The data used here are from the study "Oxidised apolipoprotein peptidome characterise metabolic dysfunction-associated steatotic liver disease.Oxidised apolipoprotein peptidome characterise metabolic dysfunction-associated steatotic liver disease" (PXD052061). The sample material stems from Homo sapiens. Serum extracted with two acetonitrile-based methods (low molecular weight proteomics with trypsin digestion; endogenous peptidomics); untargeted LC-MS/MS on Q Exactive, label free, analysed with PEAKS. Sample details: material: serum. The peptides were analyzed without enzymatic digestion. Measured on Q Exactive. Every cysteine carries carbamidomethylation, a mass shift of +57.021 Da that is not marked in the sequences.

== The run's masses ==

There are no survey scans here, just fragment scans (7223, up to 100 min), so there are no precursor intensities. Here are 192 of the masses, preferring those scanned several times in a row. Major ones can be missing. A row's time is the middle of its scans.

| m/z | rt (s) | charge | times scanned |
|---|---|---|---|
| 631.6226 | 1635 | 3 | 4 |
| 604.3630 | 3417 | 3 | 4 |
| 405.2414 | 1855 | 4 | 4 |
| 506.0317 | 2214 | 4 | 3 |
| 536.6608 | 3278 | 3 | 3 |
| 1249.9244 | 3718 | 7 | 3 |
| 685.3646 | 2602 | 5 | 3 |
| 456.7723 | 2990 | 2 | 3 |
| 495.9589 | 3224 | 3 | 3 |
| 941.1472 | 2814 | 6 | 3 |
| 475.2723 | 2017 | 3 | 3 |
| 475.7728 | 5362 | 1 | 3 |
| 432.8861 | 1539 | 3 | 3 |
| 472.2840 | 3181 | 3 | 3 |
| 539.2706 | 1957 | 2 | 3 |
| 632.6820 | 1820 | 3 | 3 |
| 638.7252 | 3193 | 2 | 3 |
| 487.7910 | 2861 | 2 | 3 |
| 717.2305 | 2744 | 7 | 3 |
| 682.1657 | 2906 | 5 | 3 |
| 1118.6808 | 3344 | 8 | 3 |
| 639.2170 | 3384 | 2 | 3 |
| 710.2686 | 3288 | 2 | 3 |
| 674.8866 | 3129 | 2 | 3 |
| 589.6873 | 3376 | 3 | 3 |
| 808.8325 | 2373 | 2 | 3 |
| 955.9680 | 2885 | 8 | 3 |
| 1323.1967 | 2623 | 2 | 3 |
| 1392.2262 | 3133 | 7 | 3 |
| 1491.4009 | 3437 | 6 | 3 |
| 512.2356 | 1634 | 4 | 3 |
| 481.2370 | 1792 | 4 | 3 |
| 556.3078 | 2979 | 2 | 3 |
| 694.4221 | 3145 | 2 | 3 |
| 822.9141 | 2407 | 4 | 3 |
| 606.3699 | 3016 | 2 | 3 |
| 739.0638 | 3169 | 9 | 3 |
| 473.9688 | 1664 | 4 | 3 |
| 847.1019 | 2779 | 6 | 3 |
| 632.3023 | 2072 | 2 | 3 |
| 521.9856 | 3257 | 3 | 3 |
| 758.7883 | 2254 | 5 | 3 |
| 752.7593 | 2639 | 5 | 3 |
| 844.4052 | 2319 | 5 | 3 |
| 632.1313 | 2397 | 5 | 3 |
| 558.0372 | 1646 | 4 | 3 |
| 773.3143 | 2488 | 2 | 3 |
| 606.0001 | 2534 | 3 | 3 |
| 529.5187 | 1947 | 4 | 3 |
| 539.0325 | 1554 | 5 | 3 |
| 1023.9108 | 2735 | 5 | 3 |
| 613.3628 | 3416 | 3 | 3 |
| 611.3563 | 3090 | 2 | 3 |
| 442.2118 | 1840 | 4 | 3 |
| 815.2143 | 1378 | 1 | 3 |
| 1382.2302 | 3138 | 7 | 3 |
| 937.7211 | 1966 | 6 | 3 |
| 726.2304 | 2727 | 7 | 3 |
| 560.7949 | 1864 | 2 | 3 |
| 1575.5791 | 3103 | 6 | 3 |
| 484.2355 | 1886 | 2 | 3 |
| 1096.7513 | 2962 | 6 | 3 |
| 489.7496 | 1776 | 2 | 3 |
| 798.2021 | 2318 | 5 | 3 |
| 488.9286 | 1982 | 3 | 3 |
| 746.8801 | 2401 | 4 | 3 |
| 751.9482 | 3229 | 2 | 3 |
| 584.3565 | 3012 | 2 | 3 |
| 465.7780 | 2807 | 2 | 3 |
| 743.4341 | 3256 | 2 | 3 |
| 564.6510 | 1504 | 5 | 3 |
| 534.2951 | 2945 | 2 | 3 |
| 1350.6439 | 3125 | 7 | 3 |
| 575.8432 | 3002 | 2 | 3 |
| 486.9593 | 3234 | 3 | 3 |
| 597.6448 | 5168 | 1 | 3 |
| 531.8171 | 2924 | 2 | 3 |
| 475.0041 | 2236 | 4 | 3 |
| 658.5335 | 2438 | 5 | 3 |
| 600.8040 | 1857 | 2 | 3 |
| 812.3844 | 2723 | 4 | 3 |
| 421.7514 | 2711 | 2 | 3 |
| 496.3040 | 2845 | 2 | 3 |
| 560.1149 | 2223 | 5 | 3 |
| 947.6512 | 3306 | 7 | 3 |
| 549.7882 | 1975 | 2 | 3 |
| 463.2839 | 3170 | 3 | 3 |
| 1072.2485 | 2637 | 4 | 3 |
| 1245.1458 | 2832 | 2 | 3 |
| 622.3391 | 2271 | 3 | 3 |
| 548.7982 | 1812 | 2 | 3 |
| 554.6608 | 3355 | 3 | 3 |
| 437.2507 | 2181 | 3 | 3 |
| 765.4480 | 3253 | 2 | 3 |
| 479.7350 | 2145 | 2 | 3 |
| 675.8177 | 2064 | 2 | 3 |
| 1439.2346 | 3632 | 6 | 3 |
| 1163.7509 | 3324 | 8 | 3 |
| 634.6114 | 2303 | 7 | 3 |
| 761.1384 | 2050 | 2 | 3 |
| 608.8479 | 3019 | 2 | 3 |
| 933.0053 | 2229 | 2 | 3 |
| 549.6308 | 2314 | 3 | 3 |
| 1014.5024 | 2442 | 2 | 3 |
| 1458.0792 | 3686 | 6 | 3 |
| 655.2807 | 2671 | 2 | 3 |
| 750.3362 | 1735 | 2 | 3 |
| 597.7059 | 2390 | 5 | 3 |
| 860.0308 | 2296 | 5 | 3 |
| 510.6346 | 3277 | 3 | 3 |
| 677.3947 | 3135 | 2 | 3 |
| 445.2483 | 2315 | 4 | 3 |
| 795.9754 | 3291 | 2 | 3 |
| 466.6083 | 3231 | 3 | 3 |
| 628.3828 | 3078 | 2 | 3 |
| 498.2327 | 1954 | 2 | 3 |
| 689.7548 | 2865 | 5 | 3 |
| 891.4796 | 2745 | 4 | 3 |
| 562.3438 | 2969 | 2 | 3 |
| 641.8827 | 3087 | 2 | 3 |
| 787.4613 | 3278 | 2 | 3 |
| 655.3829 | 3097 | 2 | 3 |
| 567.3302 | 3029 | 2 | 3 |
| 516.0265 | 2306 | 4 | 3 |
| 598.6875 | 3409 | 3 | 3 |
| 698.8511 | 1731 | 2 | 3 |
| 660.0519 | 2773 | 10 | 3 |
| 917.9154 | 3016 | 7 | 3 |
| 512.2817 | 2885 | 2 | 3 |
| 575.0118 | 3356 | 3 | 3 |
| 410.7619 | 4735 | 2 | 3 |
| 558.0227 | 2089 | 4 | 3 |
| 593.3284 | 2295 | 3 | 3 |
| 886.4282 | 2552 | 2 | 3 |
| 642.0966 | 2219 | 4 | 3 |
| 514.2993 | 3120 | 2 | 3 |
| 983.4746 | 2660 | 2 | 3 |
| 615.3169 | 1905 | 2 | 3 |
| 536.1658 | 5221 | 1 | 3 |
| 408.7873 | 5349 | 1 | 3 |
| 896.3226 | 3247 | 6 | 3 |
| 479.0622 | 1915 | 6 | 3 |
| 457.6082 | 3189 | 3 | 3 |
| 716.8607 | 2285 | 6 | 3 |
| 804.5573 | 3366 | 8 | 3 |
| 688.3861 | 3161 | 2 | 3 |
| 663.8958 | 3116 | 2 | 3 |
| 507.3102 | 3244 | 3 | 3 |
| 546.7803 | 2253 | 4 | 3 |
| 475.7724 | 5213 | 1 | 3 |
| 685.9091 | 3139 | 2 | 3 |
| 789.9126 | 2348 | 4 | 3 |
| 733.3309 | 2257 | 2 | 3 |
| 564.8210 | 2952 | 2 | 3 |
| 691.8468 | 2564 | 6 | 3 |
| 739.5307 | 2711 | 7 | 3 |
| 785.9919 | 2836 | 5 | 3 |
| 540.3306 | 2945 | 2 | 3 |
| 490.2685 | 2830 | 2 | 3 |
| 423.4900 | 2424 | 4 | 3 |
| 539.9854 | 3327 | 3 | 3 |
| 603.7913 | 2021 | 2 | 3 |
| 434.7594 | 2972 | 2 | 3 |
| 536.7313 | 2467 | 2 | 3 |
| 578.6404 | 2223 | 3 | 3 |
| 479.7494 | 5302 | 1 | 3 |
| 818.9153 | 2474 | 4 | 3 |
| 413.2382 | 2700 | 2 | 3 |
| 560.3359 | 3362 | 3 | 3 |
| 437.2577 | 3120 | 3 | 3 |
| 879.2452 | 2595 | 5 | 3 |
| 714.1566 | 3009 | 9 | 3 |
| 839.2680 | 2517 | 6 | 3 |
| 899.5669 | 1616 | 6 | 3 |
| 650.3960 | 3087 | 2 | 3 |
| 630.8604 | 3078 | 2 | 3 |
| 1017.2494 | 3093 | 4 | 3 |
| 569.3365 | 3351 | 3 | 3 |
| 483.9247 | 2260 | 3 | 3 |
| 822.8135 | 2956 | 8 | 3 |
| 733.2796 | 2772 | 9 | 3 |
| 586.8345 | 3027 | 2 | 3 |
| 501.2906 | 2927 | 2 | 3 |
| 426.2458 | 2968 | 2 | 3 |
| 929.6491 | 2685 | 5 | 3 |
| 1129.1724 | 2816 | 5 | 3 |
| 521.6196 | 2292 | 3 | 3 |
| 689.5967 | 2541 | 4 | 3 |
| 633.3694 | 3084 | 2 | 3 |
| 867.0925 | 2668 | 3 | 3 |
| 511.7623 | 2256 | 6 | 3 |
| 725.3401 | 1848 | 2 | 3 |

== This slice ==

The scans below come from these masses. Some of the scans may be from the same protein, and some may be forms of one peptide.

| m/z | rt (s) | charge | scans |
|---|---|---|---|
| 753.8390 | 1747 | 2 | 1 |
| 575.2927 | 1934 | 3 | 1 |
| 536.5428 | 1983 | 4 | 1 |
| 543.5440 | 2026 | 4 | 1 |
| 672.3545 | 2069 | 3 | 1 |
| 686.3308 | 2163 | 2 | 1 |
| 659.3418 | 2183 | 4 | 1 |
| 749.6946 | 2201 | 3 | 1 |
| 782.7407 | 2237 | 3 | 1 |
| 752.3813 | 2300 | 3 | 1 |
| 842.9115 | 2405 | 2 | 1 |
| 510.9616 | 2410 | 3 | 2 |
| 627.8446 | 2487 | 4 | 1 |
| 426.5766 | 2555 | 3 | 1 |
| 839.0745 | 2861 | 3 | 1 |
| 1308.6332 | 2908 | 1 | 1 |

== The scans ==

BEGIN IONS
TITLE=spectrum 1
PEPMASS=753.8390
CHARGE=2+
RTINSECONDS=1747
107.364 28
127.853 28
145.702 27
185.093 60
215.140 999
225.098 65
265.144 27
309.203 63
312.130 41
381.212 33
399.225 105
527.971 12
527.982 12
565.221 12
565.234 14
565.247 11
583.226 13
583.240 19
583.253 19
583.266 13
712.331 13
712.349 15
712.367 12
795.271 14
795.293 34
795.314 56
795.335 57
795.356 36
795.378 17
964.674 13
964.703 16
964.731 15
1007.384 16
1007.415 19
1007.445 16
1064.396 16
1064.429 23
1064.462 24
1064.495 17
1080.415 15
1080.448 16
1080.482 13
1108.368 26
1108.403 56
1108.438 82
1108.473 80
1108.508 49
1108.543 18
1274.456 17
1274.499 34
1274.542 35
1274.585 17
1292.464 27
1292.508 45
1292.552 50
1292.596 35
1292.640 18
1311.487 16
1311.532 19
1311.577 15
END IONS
Proposed sequence: SHSPSSPDPDTPSPV [high, 99%]
Annotation: 185.093: int SP, 215.140: y2, 225.098: b2, 312.130: b3, 381.212: y4-H2O, 399.225: y4, 565.234: b6-H2O, 583.253: b6, 712.349: y7, 795.335: b8, 1007.415: b10, 1080.482: y11-H2O, 1108.438: b11, 1274.542: b13-H2O, 1292.552: b13

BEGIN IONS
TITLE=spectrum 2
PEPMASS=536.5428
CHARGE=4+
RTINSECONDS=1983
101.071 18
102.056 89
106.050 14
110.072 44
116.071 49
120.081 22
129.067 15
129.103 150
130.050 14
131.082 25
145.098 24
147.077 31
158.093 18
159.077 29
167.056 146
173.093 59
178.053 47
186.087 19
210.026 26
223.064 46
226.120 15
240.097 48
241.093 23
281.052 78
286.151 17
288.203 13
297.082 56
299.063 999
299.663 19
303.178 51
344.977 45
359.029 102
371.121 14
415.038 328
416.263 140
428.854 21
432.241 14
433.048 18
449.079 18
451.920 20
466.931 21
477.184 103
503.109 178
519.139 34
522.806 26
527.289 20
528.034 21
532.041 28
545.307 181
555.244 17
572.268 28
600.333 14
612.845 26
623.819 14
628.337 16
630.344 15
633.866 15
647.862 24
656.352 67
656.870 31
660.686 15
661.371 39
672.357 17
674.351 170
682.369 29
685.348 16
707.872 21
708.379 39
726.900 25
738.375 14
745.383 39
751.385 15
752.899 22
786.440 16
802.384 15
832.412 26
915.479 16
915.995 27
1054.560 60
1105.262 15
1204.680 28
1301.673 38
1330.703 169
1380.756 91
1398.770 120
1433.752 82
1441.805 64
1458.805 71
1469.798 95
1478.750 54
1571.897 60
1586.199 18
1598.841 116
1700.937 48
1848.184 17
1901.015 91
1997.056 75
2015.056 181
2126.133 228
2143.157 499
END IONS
Proposed sequence: KNAEELKARISASAEELRQ [high, 99%]
Annotation: 101.071: Q immonium, 102.056: E immonium, 129.067: y1-H2O, 130.050: y1-NH3, 147.077: y1, 226.120: b2-NH3, 286.151: y2-NH3, 303.178: y2, 416.263: y3, 466.931: b13^3+, 527.289: y4-H2O, 532.041: prec-H2O^4+, 545.307: y4, 555.244: b5-NH3, 572.268: b5, 630.344: y11^2+, 647.862: b12-NH3^2+, 672.357: y18^3+, 674.351: y5, 685.348: b6, 726.900: b14-NH3^2+, 745.383: y6, 786.440: y14^2+, 832.412: y7, 915.479: y16^2+, 1330.703: y12, 1380.756: b13-H2O, 1398.770: b13, 1441.805: a14, 1458.805: y13, 1469.798: b14, 1571.897: y14, 1598.841: b15, 1700.937: y15, 1901.015: y17, 1997.056: b18, 2015.056: y18, 2143.157: prec

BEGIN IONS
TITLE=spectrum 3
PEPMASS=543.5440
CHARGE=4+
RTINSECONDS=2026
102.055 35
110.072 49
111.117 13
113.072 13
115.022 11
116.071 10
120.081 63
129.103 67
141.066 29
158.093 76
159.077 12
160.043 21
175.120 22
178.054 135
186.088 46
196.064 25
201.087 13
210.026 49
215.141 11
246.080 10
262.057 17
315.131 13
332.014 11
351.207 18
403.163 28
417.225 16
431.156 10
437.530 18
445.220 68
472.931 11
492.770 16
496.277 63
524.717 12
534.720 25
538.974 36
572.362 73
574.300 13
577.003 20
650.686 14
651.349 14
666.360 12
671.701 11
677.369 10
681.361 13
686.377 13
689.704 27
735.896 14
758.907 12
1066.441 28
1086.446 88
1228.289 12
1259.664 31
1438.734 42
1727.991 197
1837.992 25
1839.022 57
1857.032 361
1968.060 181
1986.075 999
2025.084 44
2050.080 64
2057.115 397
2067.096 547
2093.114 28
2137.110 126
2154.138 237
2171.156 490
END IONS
Proposed sequence: NAEELKARISASAEELRQR [high, 99%]
Annotation: 102.055: E immonium, 141.066: int SA-H2O, 158.093: a2, 159.077: int SA, 175.120: y1, 186.088: b2, 201.087: int AE, 315.131: b3, 351.207: y5^2+, 496.277: y13^3+, 538.974: y14^3+, 572.362: y4, 686.377: y18^3+, 1259.664: y11, 1727.991: y15, 1839.022: y16-H2O, 1857.032: y16, 1968.060: y17-H2O, 1986.075: y17, 2057.115: y18, 2171.156: prec

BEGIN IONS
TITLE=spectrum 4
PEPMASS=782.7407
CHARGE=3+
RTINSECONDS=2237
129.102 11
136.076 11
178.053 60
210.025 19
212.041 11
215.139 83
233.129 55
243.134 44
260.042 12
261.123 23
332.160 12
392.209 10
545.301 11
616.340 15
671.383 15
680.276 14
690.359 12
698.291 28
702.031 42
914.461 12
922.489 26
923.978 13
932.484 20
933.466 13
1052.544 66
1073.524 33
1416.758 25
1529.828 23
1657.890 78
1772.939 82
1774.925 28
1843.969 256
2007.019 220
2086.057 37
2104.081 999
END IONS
Proposed sequence: LEPYADQLRTQVSTQAEQLR [high, 99%]
Annotation: 136.076: Y immonium, 215.139: a2, 233.129: int PY-CO, 243.134: b2, 261.123: int PY, 332.160: int PYA, 545.301: y4, 616.340: y5, 702.031: y18^3+, 914.461: y8-H2O, 922.489: y16^2+, 932.484: y8, 1052.544: y18^2+, 1416.758: y12, 1529.828: y13, 1657.890: y14, 1772.939: y15, 1843.969: y16, 2007.019: y17, 2086.057: y18-H2O, 2104.081: y18

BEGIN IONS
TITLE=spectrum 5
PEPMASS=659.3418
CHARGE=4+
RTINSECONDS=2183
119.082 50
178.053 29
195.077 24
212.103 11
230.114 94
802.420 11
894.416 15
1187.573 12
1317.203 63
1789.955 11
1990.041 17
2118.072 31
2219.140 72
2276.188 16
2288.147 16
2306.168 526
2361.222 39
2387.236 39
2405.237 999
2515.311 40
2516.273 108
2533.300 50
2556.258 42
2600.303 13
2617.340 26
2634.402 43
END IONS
Proposed sequence: TQVSTQAEQLRRQLTPYAQRME [fairly high, 90%]
Annotation: 212.103: b2-H2O, 230.114: b2, 802.420: y20^3+, 894.416: y7, 1789.955: y14, 1990.041: y16, 2219.140: y18, 2288.147: y19-H2O, 2306.168: y19, 2387.236: y20-H2O, 2405.237: y20, 2515.311: y21-H2O, 2516.273: y21-NH3, 2533.300: y21

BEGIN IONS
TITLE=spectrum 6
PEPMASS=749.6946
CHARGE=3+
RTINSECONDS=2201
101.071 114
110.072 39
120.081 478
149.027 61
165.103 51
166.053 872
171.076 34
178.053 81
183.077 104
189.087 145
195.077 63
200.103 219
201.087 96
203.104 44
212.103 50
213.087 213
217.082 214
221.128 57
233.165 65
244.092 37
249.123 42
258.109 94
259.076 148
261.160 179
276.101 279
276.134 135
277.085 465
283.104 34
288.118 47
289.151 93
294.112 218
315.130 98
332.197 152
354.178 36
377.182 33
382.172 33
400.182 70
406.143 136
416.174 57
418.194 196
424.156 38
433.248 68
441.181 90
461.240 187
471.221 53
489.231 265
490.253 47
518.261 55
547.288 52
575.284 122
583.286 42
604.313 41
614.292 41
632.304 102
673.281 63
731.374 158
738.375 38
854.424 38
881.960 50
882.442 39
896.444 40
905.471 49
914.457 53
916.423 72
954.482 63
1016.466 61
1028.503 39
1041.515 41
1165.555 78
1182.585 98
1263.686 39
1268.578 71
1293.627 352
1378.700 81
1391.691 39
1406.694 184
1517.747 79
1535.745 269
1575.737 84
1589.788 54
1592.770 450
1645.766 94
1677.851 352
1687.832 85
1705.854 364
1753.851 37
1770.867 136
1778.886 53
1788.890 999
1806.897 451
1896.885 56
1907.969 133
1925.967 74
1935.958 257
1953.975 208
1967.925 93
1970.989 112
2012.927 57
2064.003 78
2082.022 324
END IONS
Proposed sequence: AQDTQEKLNHQLEGLTFQM[+15.9949] [high, 99%]
Annotation: 101.071: Q immonium, 110.072: H immonium, 120.081: F immonium, 166.053: y1, 183.077: b2-NH3, 189.087: int DT-CO, 200.103: b2, 217.082: int DT, 221.128: int TF-CO, 244.092: int QD, 249.123: int TF, 258.109: int QE, 276.101: y2-H2O, 276.134: int FQ, 277.085: y2-NH3, 294.112: y2, 315.130: b3, 377.182: y3-CH4SO, 416.174: b4, 424.156: y3-NH3, 441.181: y3, 583.286: b10^2+, 673.281: b6, 896.444: b8-H2O, 914.457: b8, 1028.503: b9, 1041.515: b18^2+, 1165.555: b10, 1293.627: b11, 1378.700: a12, 1406.694: b12, 1517.747: b13-H2O, 1535.745: b13, 1575.737: b14-NH3, 1592.770: b14, 1677.851: a15, 1687.832: b15-H2O, 1705.854: b15, 1788.890: b16-H2O, 1806.897: b16, 1925.967: a17, 1935.958: b17-H2O, 1953.975: b17, 2064.003: b18-H2O, 2082.022: b18

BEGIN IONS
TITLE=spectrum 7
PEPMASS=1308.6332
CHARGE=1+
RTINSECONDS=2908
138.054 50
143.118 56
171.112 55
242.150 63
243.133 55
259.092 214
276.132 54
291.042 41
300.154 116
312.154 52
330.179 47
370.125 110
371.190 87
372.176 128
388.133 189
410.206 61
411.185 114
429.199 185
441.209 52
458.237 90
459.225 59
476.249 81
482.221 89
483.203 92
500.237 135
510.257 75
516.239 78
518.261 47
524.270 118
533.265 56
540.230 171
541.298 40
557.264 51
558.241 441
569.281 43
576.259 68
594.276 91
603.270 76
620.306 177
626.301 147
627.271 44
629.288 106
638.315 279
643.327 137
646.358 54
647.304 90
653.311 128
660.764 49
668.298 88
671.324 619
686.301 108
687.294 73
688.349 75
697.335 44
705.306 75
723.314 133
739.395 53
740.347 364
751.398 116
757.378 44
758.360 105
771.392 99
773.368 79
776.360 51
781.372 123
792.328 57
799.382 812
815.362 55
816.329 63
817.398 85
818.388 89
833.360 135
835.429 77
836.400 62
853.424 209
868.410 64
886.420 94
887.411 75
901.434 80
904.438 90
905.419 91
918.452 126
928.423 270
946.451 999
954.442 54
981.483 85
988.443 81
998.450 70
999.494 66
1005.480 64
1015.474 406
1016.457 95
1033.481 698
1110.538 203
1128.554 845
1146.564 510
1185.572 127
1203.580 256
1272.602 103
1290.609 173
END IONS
Proposed sequence: GLEEELQFSLGS [high, 99%]
Annotation: 143.118: a2, 171.112: b2, 242.150: int LQ, 243.133: int LE, 259.092: int EE, 276.132: int QF, 300.154: b3, 370.125: int EEE-H2O, 371.190: int ELQ, 372.176: int LEE, 388.133: int EEE, 429.199: b4, 476.249: int LQFS, 500.237: int EELQ, 510.257: y5, 518.261: int ELQF, 558.241: b5, 620.306: y6-H2O, 638.315: y6, 643.327: a6, 653.311: b6-H2O, 671.324: b6, 751.398: y7, 771.392: a7, 781.372: b7-H2O, 799.382: b7, 918.452: a8, 946.451: b8, 1015.474: b9-H2O, 1016.457: b9-NH3, 1033.481: b9, 1128.554: b10-H2O, 1146.564: b10, 1185.572: b11-H2O, 1203.580: b11, 1290.609: prec-H2O

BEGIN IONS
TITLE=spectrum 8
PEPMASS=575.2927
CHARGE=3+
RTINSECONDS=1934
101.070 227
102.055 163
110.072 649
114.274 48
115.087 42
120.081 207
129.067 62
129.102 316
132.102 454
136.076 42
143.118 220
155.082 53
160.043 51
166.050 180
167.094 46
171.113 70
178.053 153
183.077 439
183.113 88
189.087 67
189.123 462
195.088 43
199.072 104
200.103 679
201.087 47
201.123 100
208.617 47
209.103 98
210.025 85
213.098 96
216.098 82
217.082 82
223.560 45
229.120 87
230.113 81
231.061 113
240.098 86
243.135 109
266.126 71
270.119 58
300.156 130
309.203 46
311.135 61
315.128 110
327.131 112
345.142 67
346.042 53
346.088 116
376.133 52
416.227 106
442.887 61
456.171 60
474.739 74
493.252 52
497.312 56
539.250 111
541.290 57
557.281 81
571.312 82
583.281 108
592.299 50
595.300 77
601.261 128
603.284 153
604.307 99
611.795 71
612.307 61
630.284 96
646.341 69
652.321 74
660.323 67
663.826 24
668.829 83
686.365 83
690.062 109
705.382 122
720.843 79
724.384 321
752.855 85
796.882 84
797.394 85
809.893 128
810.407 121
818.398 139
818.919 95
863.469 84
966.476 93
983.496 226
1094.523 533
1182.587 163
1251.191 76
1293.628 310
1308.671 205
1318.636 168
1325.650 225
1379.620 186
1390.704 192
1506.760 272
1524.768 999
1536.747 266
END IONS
Relative to scan 6, the neutral mass is about 523.21 Da lighter. The peaks in common include that scan's b2, b3, b10^2+ and b11.
Proposed sequence: AQDTQEKLNHQLEGL [high, 99%]
Annotation: 101.070: Q immonium, 102.055: E immonium, 110.072: H immonium, 132.102: y1, 171.113: y2-H2O, 183.077: b2-NH3, 189.123: y2, 200.103: b2, 300.156: y3-H2O, 315.128: b3, 327.131: int QDT-H2O, 345.142: int QDT, 493.252: int LNHQ, 541.290: y5-H2O, 583.281: b10^2+, 646.341: y11-NH3^2+, 705.382: y12^2+, 796.882: b14^2+, 810.407: y7, 818.398: y14-NH3^2+, 1293.628: b11, 1308.671: y11, 1506.760: y13-H2O, 1524.768: y13

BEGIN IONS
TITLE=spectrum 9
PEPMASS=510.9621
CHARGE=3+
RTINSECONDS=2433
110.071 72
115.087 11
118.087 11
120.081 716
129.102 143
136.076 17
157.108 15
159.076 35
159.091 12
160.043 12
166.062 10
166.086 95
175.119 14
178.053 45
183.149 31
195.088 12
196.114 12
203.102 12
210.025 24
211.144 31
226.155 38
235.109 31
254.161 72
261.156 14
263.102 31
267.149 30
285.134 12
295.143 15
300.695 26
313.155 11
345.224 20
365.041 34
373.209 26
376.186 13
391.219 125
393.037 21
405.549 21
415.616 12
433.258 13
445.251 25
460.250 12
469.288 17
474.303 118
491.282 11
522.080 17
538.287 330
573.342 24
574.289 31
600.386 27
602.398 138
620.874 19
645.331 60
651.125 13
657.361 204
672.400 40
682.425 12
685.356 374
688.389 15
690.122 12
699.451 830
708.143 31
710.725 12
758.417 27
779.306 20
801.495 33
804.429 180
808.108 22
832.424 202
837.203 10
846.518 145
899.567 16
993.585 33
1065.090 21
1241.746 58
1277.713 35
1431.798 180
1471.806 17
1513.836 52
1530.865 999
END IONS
Proposed sequence: RPHFFFPKSRIV [high, 99%]
Annotation: 110.071: H immonium, 118.087: y1, 120.081: F immonium, 196.114: b3^2+, 226.155: int PK, 254.161: b2, 267.149: int FF-CO, 285.134: int HF, 295.143: int FF, 373.209: b3-H2O, 391.219: b3, 469.288: int PKSR, 474.303: y4, 538.287: b4, 602.398: y5, 657.361: a5, 682.425: y6-NH3, 685.356: b5, 699.451: y6, 804.429: a6, 832.424: b6, 846.518: y7, 993.585: y8, 1277.713: y10, 1530.865: prec

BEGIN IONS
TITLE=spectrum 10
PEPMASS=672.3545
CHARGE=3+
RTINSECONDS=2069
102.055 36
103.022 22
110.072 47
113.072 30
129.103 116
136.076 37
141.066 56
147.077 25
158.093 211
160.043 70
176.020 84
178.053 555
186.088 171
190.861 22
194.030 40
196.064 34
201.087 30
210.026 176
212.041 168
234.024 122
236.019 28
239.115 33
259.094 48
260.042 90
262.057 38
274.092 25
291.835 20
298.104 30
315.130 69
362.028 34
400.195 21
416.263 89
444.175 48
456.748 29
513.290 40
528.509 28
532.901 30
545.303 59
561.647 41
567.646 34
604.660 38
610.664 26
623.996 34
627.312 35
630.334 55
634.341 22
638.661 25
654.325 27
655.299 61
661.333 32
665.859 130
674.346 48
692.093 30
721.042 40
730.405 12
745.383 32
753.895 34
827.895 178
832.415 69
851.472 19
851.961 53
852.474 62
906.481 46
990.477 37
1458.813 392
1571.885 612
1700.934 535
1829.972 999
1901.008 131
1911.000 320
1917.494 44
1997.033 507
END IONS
Compared with scan 2, this peptide measures about 128.10 Da lighter. The peaks in common include scan 2's y5, y6, y7, y11^2+, y13, y14, y15 and y17. Shifted by that mass: that scan's b5 to 444.175 (b4 here).
Proposed sequence: NAEELKARISASAEELRQ [high, 99%]
Annotation: 102.055: E immonium, 147.077: y1, 158.093: a2, 186.088: b2, 201.087: int AE, 259.094: int EE, 298.104: b3-NH3, 315.130: b3, 416.263: y3, 444.175: b4, 456.748: b8^2+, 513.290: b9^2+, 545.303: y4, 567.646: y15^3+, 610.664: y16^3+, 630.334: y11^2+, 634.341: y17^3+, 665.859: y12^2+, 674.346: y5, 745.383: y6, 832.415: y7, 906.481: y16-H2O^2+, 990.477: y9, 1458.813: y13, 1571.885: y14, 1700.934: y15, 1829.972: y16, 1901.008: y17

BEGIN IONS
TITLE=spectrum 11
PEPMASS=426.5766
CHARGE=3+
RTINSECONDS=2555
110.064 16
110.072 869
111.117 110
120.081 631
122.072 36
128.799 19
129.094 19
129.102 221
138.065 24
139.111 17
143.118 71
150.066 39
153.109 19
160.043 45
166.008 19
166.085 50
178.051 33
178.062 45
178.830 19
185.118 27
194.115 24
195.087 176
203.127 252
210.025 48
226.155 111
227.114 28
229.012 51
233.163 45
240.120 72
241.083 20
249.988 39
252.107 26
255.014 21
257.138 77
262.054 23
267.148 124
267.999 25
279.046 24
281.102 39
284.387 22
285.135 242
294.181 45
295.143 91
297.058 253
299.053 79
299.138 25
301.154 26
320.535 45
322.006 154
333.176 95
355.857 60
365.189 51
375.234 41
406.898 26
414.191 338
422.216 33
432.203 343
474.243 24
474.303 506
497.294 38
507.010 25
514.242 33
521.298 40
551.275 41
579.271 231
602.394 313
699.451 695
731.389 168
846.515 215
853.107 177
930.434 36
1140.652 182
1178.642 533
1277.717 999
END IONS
Relative to scan 9, this peptide measures about 253.16 Da lighter. Shared peaks include that scan's y4, y5, y6 and y7. Moved by the same mass: scan 9's b4 to 285.135 (b2 here), b5 to 432.203 (b3 here), b6 to 579.271 (b4 here).
Proposed sequence: HFFFPKSRIV [high, 98%]
Annotation: 110.072: H immonium, 120.081: F immonium, 226.155: int PK, 257.138: a2, 267.148: int FF-CO, 285.135: b2, 295.143: int FF, 414.191: b3-H2O, 432.203: b3, 474.303: y4, 497.294: y8^2+, 551.275: a4, 579.271: b4, 602.394: y5, 699.451: y6, 846.515: y7, 1140.652: y9, 1277.717: prec

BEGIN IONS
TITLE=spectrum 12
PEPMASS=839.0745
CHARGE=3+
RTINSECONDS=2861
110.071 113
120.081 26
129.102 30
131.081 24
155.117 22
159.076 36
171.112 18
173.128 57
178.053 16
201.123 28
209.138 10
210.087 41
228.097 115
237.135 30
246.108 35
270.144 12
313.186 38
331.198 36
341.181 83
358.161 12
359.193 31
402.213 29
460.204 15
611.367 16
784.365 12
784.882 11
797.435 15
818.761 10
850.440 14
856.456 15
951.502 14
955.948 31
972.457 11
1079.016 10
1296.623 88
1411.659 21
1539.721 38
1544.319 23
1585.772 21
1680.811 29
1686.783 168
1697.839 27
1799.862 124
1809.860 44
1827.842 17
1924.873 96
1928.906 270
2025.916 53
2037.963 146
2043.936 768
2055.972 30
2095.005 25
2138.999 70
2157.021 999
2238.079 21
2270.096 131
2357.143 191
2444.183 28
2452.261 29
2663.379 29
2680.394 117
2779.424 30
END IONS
Proposed sequence: ASSIIDELFQDRFFTREPQDT [high, 99%]
Annotation: 120.081: F immonium, 131.081: a2, 159.076: b2, 173.128: int SI-CO, 201.123: int SI, 228.097: b3-H2O, 246.108: b3, 331.198: a4, 341.181: b4-H2O, 358.161: int IDE, 359.193: b4, 460.204: y4, 955.948: y15-H2O^2+, 1079.016: y17^2+, 1296.623: y10, 1411.659: y11, 1539.721: y12, 1686.783: y13, 1799.862: y14, 1928.906: y15, 2025.916: y16-H2O, 2043.936: y16, 2138.999: y17-H2O, 2157.021: y17, 2270.096: y18, 2357.143: y19, 2444.183: y20

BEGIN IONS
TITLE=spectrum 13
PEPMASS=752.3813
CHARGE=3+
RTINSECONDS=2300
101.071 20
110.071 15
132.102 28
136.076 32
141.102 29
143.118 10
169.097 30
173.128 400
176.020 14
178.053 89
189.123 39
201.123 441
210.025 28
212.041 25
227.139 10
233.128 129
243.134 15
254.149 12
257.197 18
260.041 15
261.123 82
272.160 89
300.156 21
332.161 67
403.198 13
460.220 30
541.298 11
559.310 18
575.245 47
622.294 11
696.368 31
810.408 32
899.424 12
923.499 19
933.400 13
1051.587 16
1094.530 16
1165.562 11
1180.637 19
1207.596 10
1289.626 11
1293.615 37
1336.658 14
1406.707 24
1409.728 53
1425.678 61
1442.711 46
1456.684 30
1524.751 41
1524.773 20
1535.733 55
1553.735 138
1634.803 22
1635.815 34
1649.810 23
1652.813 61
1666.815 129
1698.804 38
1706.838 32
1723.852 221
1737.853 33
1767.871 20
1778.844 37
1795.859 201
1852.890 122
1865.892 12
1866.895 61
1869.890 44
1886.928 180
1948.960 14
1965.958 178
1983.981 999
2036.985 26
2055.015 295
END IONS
Compared with scan 8, the neutral mass is about 531.27 Da heavier. Recurring here: scan 8's y1, y2, y7 and y13.
Proposed sequence: SLAPYAQDTQEKLNHQLEGL [high, 99%]
Annotation: 101.071: Q immonium, 110.071: H immonium, 132.102: y1, 136.076: Y immonium, 141.102: int AP-CO, 169.097: int AP, 173.128: a2, 189.123: y2, 201.123: b2, 233.128: int PY-CO, 243.134: int LE, 254.149: b3-H2O, 261.123: int PY, 272.160: b3, 300.156: y3-H2O, 332.161: int APY, 403.198: int APYA, 460.220: int PYAQ, 541.298: y5-H2O, 559.310: y5, 575.245: int PYAQD, 696.368: y6, 810.408: y7, 923.499: y8, 1051.587: y9, 1180.637: y10, 1409.728: y12, 1524.773: y13, 1634.803: y14-H2O, 1635.815: y14-NH3, 1652.813: y14, 1706.838: y15-NH3, 1723.852: y15, 1869.890: y16-NH3, 1886.928: y16, 1965.958: y17-H2O, 1983.981: y17, 2036.985: y18-H2O, 2055.015: y18

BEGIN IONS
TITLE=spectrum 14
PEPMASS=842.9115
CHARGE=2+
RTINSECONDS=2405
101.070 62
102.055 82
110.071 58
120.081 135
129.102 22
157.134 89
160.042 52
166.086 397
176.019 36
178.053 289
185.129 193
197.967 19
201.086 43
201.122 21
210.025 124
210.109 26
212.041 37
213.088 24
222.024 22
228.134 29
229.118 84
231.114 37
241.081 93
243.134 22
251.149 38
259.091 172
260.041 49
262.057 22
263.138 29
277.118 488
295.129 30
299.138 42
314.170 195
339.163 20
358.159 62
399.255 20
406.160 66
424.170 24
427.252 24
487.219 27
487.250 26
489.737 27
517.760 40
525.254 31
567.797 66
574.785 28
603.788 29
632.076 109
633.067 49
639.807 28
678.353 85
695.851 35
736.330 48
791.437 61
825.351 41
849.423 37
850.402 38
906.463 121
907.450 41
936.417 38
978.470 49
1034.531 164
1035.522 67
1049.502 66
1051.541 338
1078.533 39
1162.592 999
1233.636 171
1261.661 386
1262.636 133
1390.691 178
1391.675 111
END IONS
Proposed sequence: LAELGGHLDQQVEEF [high, 99%]
Annotation: 101.070: Q immonium, 102.055: E immonium, 110.071: H immonium, 120.081: F immonium, 157.134: a2, 166.086: y1, 185.129: b2, 201.086: int AE, 201.122: int LD-CO, 228.134: int QV, 229.118: int LD, 241.081: int EE-H2O, 243.134: int EL, 251.149: int HL, 259.091: int EE, 277.118: y2-H2O, 295.129: y2, 314.170: b3, 358.159: int VEE, 406.160: y3-H2O, 424.170: y3, 427.252: b4, 517.760: b10^2+, 678.353: b7, 695.851: b13^2+, 791.437: b8, 906.463: b9, 1034.531: b10, 1162.592: b11, 1261.661: b12, 1390.691: b13

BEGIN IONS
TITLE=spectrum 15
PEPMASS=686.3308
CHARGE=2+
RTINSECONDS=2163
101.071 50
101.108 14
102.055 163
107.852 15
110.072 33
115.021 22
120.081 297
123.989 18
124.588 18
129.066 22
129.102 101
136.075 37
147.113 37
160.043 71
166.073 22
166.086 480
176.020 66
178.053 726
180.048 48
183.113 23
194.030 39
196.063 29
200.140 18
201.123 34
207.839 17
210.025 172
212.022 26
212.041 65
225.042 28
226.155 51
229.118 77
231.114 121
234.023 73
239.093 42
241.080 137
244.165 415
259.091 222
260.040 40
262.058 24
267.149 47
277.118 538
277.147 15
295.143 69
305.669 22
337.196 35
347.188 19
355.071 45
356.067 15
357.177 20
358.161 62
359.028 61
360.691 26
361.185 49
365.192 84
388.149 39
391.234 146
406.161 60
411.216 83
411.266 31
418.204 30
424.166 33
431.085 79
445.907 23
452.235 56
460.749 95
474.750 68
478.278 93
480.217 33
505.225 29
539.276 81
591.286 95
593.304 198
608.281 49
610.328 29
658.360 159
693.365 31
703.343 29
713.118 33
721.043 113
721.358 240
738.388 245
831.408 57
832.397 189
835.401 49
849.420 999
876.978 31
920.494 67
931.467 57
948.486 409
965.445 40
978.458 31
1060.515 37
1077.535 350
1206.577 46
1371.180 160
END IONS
Compared with scan 14, this peptide measures about 313.16 Da lighter. Shared peaks include scan 14's y1 and y3. Shifted by that mass, divided by the ion's charge: that scan's b7 to 365.192 (b4 here), b8 to 478.278 (b5 here), b9 to 593.304 (b6 here), b10 to 721.358 (b7 here), b10^2+ to 361.185 (b7^2+ here).
Proposed sequence: LGGHLDQQVEEF [high, 99%]
Annotation: 101.071: Q immonium, 102.055: E immonium, 110.072: H immonium, 120.081: F immonium, 166.086: y1, 200.140: a3, 201.123: int LD-CO, 229.118: int LD, 241.080: int EE-H2O, 259.091: int EE, 277.118: y2-H2O, 337.196: a4, 347.188: b4-H2O, 357.177: int LDQ, 358.161: int VEE, 361.185: b7^2+, 365.192: b4, 406.161: y3-H2O, 424.166: y3, 474.750: b9^2+, 478.278: b5, 505.225: y4-H2O, 539.276: b10^2+, 593.304: b6, 693.365: a7, 703.343: b7-H2O, 721.358: b7, 831.408: b8-H2O, 832.397: b8-NH3, 849.420: b8, 920.494: a9, 931.467: b9-NH3, 948.486: b9, 1060.515: b10-NH3, 1077.535: b10, 1206.577: b11

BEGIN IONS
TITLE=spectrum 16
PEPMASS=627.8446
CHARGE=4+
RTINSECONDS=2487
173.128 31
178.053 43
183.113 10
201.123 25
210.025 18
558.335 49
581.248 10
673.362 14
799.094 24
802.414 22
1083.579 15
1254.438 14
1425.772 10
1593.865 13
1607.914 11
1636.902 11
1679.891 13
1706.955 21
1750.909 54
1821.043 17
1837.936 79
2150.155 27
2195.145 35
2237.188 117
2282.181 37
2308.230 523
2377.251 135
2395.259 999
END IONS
Proposed sequence: ISASAEELRQRLAPLAEDVRGNL [fairly high, 90%]
Annotation: 173.128: a2, 183.113: b2-H2O, 201.123: b2, 558.335: y5, 673.362: y6, 799.094: y22^3+, 1083.579: y10, 1425.772: b13, 1706.955: b16, 1821.043: y16, 2150.155: y19, 2237.188: y20, 2308.230: y21, 2377.251: b22, 2395.259: y22

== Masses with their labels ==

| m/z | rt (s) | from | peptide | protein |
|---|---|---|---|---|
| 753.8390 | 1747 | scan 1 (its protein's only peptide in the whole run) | SHSPSSPDPDTPSPV | STIM1 (rests on one peptide) |
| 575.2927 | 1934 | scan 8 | AQDTQEKLNHQLEGL | APOA4 |
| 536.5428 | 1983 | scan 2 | KNAEELKARISASAEELRQ | APOA4 |
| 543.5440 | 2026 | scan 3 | NAEELKARISASAEELRQR | APOA4 |
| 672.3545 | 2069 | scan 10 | NAEELKARISASAEELRQ | APOA4 |
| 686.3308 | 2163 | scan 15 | LGGHLDQQVEEF | APOA4 |
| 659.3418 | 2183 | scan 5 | TQVSTQAEQLRRQLTPYAQRME | APOA4 |
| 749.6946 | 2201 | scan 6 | AQDTQEKLNHQLEGLTFQM[+15.9949] | APOA4 |
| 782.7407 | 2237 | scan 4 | LEPYADQLRTQVSTQAEQLR | APOA4 |
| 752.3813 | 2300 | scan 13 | SLAPYAQDTQEKLNHQLEGL | APOA4 |
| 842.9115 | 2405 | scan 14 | LAELGGHLDQQVEEF | APOA4 |
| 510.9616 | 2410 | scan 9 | RPHFFFPKSRIV | CLU |
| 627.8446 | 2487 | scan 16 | ISASAEELRQRLAPLAEDVRGNL | APOA4 |
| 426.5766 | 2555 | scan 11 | HFFFPKSRIV | CLU |
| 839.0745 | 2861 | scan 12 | ASSIIDELFQDRFFTREPQDT | CLU |
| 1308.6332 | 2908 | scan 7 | GLEEELQFSLGS | C4A (or a close relative) |

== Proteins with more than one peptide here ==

- Scans 2, 3, 4, 5, 6, 8, 10, 13, 14, 15 and 16: 11 peptides of Apolipoprotein A-IV (APOA4, P06727). These scans cover residues 135-165, 222-245, 247-278 and 289-303 of its 396 residues.
- Scans 9, 11 and 12: 3 peptides of Clusterin (CLU, P10909). These scans cover residues 183-203 and 215-226 of its 449 residues.